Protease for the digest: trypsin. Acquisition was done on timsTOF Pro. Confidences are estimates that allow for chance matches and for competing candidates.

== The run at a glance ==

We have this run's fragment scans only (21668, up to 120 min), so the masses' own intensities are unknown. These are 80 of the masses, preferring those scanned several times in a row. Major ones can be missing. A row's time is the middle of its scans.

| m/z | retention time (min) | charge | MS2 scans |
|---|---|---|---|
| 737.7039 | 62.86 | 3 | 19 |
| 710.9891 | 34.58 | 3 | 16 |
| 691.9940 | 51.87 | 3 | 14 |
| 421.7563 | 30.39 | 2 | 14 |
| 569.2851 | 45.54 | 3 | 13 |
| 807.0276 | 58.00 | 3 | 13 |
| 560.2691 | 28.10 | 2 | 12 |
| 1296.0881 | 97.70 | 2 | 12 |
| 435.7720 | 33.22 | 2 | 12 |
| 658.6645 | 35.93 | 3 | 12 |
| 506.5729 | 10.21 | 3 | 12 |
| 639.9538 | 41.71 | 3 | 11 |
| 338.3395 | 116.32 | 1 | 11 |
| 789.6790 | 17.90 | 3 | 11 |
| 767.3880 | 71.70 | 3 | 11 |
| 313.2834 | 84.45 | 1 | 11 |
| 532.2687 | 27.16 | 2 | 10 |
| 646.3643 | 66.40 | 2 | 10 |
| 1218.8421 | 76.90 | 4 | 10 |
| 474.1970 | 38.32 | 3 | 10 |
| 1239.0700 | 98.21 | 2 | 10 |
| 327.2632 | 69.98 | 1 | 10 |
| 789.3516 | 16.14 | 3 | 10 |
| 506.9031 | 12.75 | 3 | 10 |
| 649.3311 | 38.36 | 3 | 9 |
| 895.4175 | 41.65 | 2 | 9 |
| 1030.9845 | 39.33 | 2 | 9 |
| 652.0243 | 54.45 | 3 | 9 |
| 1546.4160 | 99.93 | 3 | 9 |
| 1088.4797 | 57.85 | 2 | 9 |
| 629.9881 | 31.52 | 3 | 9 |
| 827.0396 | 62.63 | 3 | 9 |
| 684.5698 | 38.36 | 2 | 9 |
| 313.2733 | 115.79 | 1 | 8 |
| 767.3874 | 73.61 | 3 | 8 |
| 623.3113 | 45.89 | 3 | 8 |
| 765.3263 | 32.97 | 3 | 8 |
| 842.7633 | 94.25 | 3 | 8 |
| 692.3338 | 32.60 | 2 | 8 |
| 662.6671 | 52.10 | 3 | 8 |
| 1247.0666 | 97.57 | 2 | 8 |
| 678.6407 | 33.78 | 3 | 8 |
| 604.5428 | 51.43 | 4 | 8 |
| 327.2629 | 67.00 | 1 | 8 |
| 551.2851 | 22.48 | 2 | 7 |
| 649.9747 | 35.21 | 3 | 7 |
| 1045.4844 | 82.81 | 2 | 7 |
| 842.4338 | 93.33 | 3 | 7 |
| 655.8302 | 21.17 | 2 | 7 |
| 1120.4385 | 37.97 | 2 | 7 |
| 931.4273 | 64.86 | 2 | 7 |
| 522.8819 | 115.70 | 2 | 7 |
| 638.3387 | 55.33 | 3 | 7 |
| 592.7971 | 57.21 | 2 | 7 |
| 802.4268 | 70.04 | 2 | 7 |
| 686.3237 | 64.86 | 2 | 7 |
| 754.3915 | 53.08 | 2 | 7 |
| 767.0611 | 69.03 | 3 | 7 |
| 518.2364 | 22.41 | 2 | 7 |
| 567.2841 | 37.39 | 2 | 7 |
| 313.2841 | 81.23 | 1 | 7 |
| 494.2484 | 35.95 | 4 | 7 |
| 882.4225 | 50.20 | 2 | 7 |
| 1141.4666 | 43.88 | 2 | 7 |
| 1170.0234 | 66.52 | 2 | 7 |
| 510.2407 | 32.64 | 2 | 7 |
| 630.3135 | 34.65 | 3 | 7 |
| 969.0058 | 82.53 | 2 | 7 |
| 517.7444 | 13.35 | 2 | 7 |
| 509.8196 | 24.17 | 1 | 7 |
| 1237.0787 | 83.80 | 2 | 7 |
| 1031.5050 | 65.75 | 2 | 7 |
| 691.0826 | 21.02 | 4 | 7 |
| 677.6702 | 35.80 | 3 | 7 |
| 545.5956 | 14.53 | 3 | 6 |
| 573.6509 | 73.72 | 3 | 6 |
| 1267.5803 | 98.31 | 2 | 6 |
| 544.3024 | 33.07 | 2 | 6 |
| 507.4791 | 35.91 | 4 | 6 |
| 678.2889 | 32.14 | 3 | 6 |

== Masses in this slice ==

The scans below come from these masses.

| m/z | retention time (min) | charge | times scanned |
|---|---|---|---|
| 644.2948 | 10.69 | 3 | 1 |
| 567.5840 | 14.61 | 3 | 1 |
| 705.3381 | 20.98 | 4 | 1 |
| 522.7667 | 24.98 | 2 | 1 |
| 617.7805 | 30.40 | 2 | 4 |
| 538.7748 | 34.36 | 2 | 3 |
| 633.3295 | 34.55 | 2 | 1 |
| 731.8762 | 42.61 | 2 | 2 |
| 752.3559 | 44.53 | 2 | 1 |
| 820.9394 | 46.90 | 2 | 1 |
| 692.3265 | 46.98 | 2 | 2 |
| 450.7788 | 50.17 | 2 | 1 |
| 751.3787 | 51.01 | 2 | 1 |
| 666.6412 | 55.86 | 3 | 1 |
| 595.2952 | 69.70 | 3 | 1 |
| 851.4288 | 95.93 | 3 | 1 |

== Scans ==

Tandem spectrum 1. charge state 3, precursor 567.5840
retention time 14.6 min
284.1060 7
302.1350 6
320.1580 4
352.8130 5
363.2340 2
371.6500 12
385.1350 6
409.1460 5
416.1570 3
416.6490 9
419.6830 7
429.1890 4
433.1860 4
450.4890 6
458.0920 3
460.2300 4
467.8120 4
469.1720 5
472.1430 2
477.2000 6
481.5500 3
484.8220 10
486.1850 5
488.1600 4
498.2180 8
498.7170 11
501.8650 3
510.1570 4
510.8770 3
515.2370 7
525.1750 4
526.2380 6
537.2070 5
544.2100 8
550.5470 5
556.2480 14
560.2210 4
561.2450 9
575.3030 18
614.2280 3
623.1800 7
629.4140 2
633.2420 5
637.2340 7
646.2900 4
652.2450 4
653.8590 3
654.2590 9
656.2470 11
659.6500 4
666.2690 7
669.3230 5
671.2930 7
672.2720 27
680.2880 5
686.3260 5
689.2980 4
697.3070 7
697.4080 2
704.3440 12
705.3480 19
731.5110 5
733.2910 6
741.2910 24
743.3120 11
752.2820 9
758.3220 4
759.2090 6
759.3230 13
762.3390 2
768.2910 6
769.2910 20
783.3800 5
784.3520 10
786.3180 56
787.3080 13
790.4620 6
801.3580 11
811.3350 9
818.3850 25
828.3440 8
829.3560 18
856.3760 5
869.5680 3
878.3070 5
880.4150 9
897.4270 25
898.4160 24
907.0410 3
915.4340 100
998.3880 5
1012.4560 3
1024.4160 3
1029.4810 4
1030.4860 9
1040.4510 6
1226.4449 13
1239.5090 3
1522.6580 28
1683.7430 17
ID: YHDQQNPNEDELAK
Assignment confidence: confident
Assignments: 416.1570 = b3; 433.1860 = b7-H2O(2+); 488.1600 = internal NEDE; 515.2370 = y9(2+); 544.2100 = b4; 575.3030 = y5; 654.2590 = b5-H2O; 672.2720 = b5; 686.3260 = y6-H2O; 704.3440 = y6; 733.2910 = b12-H2O(2+); 758.3220 = a6; 768.2910 = b6-H2O; 769.2910 = b6-NH3; 786.3180 = b6; 801.3580 = y7-NH3; 818.3850 = y7; 897.4270 = y8-H2O; 898.4160 = y8-NH3; 915.4340 = y8; 1012.4560 = y9-NH3; 1029.4810 = y9

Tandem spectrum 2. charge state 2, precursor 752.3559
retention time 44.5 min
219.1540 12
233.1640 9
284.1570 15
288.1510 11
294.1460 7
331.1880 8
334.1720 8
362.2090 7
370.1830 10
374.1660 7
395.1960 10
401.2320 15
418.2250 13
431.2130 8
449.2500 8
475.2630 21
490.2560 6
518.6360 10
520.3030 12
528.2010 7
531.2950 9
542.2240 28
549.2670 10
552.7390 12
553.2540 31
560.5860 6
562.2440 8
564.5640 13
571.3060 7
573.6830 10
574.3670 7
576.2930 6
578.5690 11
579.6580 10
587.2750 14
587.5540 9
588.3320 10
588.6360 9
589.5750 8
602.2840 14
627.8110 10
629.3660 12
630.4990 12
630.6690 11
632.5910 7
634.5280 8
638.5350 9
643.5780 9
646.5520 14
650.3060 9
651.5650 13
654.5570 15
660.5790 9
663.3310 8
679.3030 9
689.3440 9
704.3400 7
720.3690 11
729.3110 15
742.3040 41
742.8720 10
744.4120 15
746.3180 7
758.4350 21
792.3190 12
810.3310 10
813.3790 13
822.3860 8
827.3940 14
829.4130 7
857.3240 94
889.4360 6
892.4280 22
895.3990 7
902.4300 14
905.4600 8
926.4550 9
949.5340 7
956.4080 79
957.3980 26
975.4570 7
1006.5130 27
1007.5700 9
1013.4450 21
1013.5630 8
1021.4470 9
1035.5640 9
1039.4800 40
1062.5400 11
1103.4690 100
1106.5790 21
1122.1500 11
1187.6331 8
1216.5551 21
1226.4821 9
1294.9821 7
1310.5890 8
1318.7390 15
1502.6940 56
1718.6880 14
ID: VSTIFVDEAM(ox)TM(ox)K
Assignment confidence: confident
Assignments: 288.1510 = b3; 294.1460 = y2; 395.1960 = y3; 401.2320 = b4; 542.2240 = y4; 549.2670 = y5-CH4SO; 629.3660 = b6-H2O; 650.3060 = y11-H2O(2+); 742.3040 = y6; 857.3240 = y7; 956.4080 = y8; 1103.4690 = y9; 1216.5551 = y10

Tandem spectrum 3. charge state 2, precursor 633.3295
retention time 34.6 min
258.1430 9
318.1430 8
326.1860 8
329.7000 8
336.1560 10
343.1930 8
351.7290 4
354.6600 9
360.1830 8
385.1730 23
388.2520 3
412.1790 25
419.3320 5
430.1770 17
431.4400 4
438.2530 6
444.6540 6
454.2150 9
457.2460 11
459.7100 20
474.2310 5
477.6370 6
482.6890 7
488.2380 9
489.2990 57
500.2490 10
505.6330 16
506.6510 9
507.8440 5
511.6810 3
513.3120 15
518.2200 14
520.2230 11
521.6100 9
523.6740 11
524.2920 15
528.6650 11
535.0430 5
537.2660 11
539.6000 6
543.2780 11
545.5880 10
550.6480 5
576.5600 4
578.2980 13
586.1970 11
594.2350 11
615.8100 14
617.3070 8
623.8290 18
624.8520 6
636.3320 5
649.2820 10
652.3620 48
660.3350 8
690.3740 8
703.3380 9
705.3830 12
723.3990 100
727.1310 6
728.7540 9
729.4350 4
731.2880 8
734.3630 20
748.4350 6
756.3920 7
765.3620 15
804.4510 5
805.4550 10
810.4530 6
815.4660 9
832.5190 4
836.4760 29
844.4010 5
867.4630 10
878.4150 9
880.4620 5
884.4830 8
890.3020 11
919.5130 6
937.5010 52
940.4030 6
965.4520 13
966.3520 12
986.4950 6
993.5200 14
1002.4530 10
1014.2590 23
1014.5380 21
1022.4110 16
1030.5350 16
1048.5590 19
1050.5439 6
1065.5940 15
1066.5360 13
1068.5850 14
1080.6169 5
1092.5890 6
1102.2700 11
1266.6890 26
ID: AEQTIAYTLQK
Assignment confidence: fairly confident
Assignments: 258.1430 = y2-NH3; 343.1930 = internal QTI; 388.2520 = y3; 412.1790 = b4-H2O; 489.2990 = y4; 524.2920 = y9-H2O(2+); 543.2780 = b5; 652.3620 = y5; 705.3830 = y6-H2O; 723.3990 = y6; 836.4760 = y7; 878.4150 = b8; 919.5130 = y8-H2O; 1048.5590 = y9-NH3; 1065.5940 = y9

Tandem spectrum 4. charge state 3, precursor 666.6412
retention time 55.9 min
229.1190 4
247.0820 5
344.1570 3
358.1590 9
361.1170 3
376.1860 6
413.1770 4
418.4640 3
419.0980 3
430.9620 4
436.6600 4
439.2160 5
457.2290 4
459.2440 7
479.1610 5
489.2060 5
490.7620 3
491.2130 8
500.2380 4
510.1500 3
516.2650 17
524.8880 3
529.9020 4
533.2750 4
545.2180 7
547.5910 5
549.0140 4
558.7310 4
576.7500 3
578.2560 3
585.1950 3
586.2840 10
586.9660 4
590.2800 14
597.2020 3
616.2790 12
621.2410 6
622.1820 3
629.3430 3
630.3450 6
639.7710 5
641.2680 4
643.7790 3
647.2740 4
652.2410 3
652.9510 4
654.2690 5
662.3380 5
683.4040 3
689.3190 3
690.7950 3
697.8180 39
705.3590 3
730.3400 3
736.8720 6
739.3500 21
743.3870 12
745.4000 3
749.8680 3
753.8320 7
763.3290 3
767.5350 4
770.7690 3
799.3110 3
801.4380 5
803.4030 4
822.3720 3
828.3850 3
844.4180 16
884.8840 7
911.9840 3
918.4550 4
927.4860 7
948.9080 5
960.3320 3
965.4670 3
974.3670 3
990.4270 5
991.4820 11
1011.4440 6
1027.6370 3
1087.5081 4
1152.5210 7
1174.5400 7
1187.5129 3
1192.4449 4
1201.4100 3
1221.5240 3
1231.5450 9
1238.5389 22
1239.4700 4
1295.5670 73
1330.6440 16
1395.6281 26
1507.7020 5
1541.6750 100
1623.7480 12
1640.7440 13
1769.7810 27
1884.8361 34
ID: IDEVFVGSC(cam)M(ox)TNIGHFR
Assignment confidence: confident
Assignments: 229.1190 = b2; 358.1590 = b3; 376.1860 = internal EVF; 439.2160 = b4-H2O; 457.2290 = b4; 459.2440 = y3; 491.2130 = internal DEVF; 516.2650 = y4; 547.5910 = y14(3+); 586.2840 = b5-H2O; 629.3430 = y5; 639.7710 = y11-NH3(2+); 689.3190 = y12-NH3(2+); 697.8180 = y12(2+); 743.3870 = y6; 991.4820 = y8; 1087.5081 = y9-CH4SO; 1174.5400 = y10-CH4SO; 1221.5240 = y10-NH3; 1238.5389 = y10; 1295.5670 = y11; 1541.6750 = y13; 1623.7480 = y14-NH3; 1640.7440 = y14; 1769.7810 = y15; 1884.8361 = y16

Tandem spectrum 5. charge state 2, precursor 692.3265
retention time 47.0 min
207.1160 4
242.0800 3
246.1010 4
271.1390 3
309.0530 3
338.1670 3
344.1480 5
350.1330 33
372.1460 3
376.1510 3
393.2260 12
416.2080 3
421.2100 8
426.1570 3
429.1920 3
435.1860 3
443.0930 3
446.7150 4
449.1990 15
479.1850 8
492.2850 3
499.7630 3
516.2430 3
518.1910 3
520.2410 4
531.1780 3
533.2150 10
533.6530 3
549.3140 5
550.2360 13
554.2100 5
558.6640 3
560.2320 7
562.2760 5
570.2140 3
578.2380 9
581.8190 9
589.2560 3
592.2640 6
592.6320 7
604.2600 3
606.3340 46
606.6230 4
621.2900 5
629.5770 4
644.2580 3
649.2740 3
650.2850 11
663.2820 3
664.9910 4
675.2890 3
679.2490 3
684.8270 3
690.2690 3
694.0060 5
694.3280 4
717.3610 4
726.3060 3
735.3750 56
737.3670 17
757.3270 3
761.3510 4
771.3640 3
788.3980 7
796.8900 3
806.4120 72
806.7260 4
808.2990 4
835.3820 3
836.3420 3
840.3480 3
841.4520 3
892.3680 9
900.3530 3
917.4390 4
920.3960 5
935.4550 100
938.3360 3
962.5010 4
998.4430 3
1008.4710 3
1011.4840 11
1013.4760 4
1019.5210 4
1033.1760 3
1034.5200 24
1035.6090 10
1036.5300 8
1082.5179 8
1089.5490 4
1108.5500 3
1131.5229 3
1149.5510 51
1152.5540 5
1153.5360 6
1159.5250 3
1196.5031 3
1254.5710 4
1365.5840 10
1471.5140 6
ID: AYDVEAEGGVAFR
Assignment confidence: confident
Assignments: 207.1160 = a2; 350.1330 = b3; 393.2260 = y3; 449.1990 = b4; 492.2850 = y4; 549.3140 = y5; 560.2320 = b5-H2O; 578.2380 = b5; 606.3340 = y6; 649.2740 = b6; 717.3610 = y7-H2O; 735.3750 = y7; 788.3980 = y8-H2O; 806.4120 = y8; 892.3680 = b9; 917.4390 = y9-H2O; 935.4550 = y9; 1034.5200 = y10; 1131.5229 = y11-H2O; 1149.5510 = y11

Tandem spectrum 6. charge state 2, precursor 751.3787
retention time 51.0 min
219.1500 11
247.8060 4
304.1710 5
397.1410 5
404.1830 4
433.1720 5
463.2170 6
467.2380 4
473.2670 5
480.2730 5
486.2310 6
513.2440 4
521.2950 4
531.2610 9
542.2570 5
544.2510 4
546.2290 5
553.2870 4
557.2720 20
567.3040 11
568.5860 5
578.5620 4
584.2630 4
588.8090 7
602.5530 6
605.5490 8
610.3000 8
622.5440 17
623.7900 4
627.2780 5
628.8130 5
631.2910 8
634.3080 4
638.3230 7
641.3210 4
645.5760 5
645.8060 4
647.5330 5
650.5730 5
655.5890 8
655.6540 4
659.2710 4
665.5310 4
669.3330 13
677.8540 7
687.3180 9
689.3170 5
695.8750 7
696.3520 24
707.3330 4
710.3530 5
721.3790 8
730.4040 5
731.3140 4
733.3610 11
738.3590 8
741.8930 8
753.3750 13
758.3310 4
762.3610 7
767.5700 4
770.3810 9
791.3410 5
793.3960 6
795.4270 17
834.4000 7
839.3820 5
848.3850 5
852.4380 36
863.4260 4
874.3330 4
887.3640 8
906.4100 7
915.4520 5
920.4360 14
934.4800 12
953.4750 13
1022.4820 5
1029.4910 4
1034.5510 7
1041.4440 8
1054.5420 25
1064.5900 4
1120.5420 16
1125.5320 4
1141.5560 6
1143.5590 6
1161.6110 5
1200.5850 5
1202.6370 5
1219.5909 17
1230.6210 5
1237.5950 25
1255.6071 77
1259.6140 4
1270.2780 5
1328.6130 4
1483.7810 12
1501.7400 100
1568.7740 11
ID: FVGGSTTGVESFVSK
Assignment confidence: confident
Assignments: 219.1500 = a2; 304.1710 = b3; 463.2170 = internal VESF; 480.2730 = y4; 531.2610 = b6-H2O; 567.3040 = y5; 669.3330 = y14-NH3(2+); 677.8540 = y14(2+); 689.3170 = b8-H2O; 696.3520 = y6; 707.3330 = b8; 795.4270 = y7; 852.4380 = y8; 953.4750 = y9; 1022.4820 = b11; 1054.5420 = y10; 1141.5560 = y11; 1237.5950 = y13-H2O; 1255.6071 = y13; 1501.7400 = prec

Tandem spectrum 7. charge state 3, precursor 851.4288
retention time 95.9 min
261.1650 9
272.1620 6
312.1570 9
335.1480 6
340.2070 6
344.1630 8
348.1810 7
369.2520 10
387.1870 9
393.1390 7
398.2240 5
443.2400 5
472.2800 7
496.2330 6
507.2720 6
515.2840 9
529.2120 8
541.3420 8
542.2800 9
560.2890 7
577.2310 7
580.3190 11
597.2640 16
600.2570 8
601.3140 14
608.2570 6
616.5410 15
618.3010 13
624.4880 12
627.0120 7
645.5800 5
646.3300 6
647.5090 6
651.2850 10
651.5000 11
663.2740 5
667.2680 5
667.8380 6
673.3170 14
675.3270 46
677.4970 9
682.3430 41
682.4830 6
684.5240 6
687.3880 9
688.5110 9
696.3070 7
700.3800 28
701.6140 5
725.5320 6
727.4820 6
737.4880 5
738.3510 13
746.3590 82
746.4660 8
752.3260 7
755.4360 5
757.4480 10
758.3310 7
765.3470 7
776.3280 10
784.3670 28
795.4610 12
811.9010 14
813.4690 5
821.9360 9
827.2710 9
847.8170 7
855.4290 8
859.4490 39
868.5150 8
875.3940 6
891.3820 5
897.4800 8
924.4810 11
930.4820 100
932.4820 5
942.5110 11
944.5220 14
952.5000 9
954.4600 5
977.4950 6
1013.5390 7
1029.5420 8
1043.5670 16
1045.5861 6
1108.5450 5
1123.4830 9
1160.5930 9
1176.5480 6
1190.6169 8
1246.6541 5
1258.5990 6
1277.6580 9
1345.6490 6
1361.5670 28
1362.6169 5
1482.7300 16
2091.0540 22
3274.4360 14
ID: LGTEVTVLEAM(ox)DSFLALADQDVAK
Assignment confidence: confident
Assignments: 272.1620 = b3; 387.1870 = internal GTEV; 542.2800 = y5-H2O; 601.3140 = b6; 675.3270 = y6; 700.3800 = b7; 746.3590 = y7; 795.4610 = b8-H2O; 813.4690 = b8; 859.4490 = y8; 930.4820 = y9; 942.5110 = b9; 1013.5390 = b10; 1043.5670 = y10; 1160.5930 = b11; 1190.6169 = y11; 1277.6580 = y12; 1362.6169 = b13

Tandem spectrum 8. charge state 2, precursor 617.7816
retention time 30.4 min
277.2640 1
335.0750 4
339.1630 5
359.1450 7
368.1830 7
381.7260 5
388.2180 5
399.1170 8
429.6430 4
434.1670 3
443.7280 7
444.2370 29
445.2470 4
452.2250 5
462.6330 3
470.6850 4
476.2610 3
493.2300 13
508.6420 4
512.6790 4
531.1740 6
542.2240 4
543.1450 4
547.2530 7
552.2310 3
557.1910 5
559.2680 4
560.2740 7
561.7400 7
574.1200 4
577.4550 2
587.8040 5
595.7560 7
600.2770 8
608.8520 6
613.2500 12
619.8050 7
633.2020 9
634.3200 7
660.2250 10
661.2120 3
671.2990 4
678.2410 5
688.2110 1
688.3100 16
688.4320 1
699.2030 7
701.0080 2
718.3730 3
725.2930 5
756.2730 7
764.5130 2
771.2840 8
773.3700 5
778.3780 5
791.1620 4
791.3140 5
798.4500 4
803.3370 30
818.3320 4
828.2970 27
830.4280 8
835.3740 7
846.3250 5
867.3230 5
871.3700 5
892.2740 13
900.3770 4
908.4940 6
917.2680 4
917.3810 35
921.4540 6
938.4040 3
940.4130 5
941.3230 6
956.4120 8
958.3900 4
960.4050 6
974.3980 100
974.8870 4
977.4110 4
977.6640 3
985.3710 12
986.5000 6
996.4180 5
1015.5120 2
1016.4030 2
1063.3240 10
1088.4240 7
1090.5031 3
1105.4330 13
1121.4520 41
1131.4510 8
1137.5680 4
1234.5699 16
ID: LFGNDEDPAEK
Assignment confidence: confident
Assignments: 434.1670 = internal FGND; 444.2370 = y4; 547.2530 = b5; 552.2310 = y10-H2O(2+); 559.2680 = y5; 688.3100 = y6; 791.3140 = b7; 803.3370 = y7; 917.3810 = y8; 974.3980 = y9

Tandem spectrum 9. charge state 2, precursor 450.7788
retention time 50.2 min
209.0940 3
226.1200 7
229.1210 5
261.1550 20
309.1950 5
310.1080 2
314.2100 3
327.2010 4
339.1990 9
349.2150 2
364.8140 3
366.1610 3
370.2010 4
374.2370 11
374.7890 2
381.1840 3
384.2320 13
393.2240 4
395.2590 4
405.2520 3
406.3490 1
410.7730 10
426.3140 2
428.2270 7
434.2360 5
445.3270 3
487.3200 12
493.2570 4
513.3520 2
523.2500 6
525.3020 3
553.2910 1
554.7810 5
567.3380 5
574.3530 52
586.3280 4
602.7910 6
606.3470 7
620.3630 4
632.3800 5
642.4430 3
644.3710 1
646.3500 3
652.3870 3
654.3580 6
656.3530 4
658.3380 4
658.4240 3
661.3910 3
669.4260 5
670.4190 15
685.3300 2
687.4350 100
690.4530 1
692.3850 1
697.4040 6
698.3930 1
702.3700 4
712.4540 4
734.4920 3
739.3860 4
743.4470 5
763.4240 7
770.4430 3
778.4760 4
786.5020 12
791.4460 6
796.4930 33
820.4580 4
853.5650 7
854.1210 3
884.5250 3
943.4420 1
ID: NVLSILNK
Assignment confidence: confident
Assignments: 261.1550 = y2; 327.2010 = b3; 374.2370 = y3; 487.3200 = y4; 574.3530 = y5; 669.4260 = y6-H2O; 687.4350 = y6; 786.5020 = y7

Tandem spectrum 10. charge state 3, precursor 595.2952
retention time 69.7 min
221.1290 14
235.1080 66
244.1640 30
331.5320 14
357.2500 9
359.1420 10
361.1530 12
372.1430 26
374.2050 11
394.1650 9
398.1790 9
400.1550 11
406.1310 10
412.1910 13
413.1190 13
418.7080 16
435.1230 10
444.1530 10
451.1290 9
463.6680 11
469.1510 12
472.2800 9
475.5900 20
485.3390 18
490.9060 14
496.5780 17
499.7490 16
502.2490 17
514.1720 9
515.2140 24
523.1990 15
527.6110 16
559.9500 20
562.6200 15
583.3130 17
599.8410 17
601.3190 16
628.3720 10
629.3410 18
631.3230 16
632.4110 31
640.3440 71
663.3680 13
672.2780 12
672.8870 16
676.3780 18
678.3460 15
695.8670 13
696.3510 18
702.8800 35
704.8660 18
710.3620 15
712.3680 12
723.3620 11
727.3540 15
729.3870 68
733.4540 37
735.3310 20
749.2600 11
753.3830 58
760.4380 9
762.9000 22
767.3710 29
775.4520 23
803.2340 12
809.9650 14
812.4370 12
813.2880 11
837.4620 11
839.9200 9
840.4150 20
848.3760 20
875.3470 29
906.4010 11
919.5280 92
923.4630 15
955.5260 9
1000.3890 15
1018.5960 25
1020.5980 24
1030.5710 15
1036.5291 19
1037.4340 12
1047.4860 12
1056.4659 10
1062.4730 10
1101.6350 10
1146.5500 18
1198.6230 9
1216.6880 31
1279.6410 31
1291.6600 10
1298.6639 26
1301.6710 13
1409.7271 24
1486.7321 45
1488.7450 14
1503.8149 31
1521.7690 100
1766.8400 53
ID: DFNQGGM(ox)VWTFKLPK
Assignment confidence: confident
Assignments: 235.1080 = a2; 244.1640 = y2; 357.2500 = y3; 361.1530 = internal GGM(ox)V; 485.3390 = y4; 583.3130 = y9(2+); 632.4110 = y5; 640.3440 = y11(2+); 695.8670 = y12-NH3(2+); 733.4540 = y6; 749.2600 = b7-NH3; 919.5280 = y7; 1018.5960 = y8; 1101.6350 = y9-CH4SO; 1521.7690 = y13

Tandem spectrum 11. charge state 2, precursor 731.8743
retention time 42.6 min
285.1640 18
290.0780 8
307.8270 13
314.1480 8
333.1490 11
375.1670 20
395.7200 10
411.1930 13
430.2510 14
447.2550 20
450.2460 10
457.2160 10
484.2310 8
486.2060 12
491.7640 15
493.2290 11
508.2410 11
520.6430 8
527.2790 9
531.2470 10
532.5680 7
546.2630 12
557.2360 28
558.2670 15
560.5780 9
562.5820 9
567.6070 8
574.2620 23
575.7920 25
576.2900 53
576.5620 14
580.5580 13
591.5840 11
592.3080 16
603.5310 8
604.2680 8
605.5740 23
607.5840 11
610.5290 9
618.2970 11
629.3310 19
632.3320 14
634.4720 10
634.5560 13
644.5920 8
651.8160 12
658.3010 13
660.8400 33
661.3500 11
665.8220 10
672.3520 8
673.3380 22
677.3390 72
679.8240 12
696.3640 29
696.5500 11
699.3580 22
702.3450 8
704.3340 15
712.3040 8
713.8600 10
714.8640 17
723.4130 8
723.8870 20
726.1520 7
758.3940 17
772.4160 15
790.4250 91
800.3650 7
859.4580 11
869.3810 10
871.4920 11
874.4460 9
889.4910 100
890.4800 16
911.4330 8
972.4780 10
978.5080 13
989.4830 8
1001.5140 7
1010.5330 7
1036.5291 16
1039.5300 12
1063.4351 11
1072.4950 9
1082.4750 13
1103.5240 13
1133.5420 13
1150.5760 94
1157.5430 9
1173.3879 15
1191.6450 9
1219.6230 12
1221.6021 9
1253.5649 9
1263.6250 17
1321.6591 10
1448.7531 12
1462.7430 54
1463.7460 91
ID: AAGLNM(ox)VITETGAAK
Assignment confidence: confident
Assignments: 375.1670 = internal LNM(ox); 395.7200 = y8(2+); 447.2550 = y5; 557.2360 = b6-NH3; 574.2620 = b6; 575.7920 = y11(2+); 576.2900 = y6; 632.3320 = y12(2+); 660.8400 = y13(2+); 673.3380 = b7; 677.3390 = y7; 696.3640 = y14(2+); 772.4160 = y8-H2O; 790.4250 = y8; 871.4920 = y9-H2O; 889.4910 = y9; 1036.5291 = y10; 1133.5420 = y11-NH3; 1150.5760 = y11; 1157.5430 = b12-NH3; 1462.7430 = prec; 1463.7460 = prec+i

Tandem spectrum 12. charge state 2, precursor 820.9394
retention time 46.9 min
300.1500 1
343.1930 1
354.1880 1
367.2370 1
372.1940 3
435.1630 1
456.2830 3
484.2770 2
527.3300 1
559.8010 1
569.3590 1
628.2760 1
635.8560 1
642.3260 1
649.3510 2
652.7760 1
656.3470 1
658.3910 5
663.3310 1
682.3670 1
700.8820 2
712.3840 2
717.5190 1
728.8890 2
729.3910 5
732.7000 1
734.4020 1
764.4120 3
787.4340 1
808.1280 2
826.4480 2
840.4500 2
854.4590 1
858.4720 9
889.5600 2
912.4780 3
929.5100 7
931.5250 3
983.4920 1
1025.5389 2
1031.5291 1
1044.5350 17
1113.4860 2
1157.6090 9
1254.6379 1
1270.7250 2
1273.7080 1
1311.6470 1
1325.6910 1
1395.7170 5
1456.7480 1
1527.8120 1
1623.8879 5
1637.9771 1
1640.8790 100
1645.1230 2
ID: LAGEILDAAEGRGAAVK
Assignment confidence: confident
Assignments: 456.2830 = a5; 484.2770 = b5; 635.8560 = y13(2+); 658.3910 = y7; 712.3840 = b7; 728.8890 = y15(2+); 764.4120 = y16(2+); 787.4340 = y8; 840.4500 = y9-H2O; 854.4590 = b9; 858.4720 = y9; 912.4780 = y10-NH3; 929.5100 = y10; 983.4920 = b10; 1044.5350 = y11; 1157.6090 = y12; 1270.7250 = y13; 1395.7170 = b15; 1456.7480 = y15; 1527.8120 = y16; 1640.8790 = prec

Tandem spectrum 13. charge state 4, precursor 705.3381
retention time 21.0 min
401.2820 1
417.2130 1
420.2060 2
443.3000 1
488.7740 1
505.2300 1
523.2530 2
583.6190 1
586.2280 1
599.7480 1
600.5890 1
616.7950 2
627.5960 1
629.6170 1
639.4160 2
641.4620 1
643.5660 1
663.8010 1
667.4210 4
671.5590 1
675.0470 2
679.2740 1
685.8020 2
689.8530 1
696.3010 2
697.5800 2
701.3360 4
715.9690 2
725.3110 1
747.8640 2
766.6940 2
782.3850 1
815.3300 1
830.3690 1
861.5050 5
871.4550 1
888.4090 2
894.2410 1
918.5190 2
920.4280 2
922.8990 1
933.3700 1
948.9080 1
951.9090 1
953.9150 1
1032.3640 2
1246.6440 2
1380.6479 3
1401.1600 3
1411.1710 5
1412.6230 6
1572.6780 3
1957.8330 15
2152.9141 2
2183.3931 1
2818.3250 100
ID: RVLGQLH(cam)GGPSSC(cam)SATGTNRSDQYGR
Assignment confidence: doubtful
Assignments: 523.2530 = y4; 667.4210 = b6; 725.3110 = y6; 830.3690 = y15(2+); 861.5050 = b7; 918.5190 = b8; 1246.6440 = b12; 1412.6230 = y13; 1572.6780 = y14; 1957.8330 = y19; 2818.3250 = prec

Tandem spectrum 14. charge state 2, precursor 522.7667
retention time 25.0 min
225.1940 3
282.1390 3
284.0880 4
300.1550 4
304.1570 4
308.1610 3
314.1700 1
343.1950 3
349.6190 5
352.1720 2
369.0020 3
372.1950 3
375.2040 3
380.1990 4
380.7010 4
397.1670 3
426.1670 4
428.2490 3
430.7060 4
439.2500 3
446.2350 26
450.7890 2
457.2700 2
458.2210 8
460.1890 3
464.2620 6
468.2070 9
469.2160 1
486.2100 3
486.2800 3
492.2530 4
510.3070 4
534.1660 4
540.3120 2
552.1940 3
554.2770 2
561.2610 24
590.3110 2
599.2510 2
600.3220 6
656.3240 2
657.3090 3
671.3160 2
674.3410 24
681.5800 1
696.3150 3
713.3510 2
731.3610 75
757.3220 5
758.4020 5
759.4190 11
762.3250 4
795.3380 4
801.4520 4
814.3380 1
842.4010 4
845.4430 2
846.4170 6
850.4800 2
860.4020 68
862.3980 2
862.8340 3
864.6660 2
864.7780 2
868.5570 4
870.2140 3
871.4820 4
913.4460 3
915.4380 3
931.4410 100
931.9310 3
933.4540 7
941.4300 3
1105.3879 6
ID: IAEGLDAAER
Assignment confidence: confident
Assignments: 300.1550 = internal EGL; 304.1570 = y2; 314.1700 = b3; 375.2040 = y3; 430.7060 = y8(2+); 446.2350 = y4; 561.2610 = y5; 656.3240 = y6-H2O; 657.3090 = y6-NH3; 674.3410 = y6; 713.3510 = y7-H2O; 731.3610 = y7; 842.4010 = y8-H2O; 860.4020 = y8; 913.4460 = y9-H2O; 931.4410 = y9

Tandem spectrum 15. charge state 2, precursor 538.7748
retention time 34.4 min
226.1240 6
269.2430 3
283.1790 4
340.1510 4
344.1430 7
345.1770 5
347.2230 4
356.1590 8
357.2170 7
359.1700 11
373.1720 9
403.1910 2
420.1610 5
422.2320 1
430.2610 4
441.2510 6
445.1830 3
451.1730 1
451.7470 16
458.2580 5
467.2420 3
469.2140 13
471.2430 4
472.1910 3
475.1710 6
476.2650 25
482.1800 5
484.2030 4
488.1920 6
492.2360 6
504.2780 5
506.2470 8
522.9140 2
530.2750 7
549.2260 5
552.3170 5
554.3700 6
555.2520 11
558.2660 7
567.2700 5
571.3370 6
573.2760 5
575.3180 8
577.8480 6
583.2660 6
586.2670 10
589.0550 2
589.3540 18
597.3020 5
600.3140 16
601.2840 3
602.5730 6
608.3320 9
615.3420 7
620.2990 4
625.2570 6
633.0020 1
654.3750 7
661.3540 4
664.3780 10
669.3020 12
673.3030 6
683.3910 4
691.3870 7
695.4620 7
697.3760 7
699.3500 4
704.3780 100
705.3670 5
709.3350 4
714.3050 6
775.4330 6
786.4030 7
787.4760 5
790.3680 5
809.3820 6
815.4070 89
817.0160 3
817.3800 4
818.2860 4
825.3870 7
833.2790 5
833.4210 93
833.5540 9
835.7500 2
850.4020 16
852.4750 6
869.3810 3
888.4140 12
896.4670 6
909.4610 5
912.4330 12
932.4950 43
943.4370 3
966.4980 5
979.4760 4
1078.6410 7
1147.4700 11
ID: GSVEDLELSK
Assignment confidence: confident
Assignments: 344.1430 = internal VED; 345.1770 = a4; 347.2230 = y3; 373.1720 = b4; 458.2580 = y4-H2O; 471.2430 = internal DLEL; 476.2650 = y4; 488.1920 = b5; 571.3370 = y5-H2O; 583.2660 = b6-H2O; 589.3540 = y5; 601.2840 = b6; 704.3780 = y6; 815.4070 = y7-H2O; 825.3870 = b8-H2O; 833.4210 = y7; 912.4330 = b9-H2O; 932.4950 = y8

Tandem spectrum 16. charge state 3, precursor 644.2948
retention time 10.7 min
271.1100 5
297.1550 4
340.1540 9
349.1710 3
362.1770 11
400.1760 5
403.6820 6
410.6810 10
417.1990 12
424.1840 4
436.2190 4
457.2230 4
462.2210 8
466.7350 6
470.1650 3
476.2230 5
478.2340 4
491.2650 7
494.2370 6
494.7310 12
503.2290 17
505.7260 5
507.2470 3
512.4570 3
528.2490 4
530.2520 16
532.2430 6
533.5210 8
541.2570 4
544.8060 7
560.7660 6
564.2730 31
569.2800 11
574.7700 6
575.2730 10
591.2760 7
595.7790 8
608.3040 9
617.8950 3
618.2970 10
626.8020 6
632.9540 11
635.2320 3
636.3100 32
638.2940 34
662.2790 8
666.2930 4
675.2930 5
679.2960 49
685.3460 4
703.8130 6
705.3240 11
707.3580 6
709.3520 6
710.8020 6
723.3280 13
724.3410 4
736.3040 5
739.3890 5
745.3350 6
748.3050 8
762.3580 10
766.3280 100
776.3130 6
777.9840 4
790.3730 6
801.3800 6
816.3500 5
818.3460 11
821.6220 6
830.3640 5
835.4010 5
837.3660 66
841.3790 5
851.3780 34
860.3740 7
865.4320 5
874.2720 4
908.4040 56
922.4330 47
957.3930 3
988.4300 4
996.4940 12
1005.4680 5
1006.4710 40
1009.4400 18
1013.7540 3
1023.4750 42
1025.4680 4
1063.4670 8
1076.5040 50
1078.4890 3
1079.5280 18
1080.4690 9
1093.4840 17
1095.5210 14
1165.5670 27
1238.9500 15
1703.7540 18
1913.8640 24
ID: unidentified

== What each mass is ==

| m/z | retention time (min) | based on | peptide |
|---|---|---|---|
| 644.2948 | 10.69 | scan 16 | not assigned |
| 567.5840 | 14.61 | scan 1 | YHDQQNPNEDELAK |
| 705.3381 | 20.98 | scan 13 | RVLGQLH(cam)GGPSSC(cam)SATGTNRSDQYGR (only a guess) |
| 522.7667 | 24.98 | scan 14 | IAEGLDAAER |
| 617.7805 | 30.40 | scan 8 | LFGNDEDPAEK |
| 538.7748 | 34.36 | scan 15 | GSVEDLELSK |
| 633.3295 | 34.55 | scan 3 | AEQTIAYTLQK |
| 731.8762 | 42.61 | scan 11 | AAGLNM(ox)VITETGAAK |
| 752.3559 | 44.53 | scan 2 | VSTIFVDEAM(ox)TM(ox)K |
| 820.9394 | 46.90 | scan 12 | LAGEILDAAEGRGAAVK |
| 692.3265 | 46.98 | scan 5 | AYDVEAEGGVAFR |
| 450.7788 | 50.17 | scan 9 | NVLSILNK |
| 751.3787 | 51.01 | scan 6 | FVGGSTTGVESFVSK |
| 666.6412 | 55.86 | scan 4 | IDEVFVGSC(cam)M(ox)TNIGHFR |
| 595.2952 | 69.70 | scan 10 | DFNQGGM(ox)VWTFKLPK |
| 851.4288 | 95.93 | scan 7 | LGTEVTVLEAM(ox)DSFLALADQDVAK |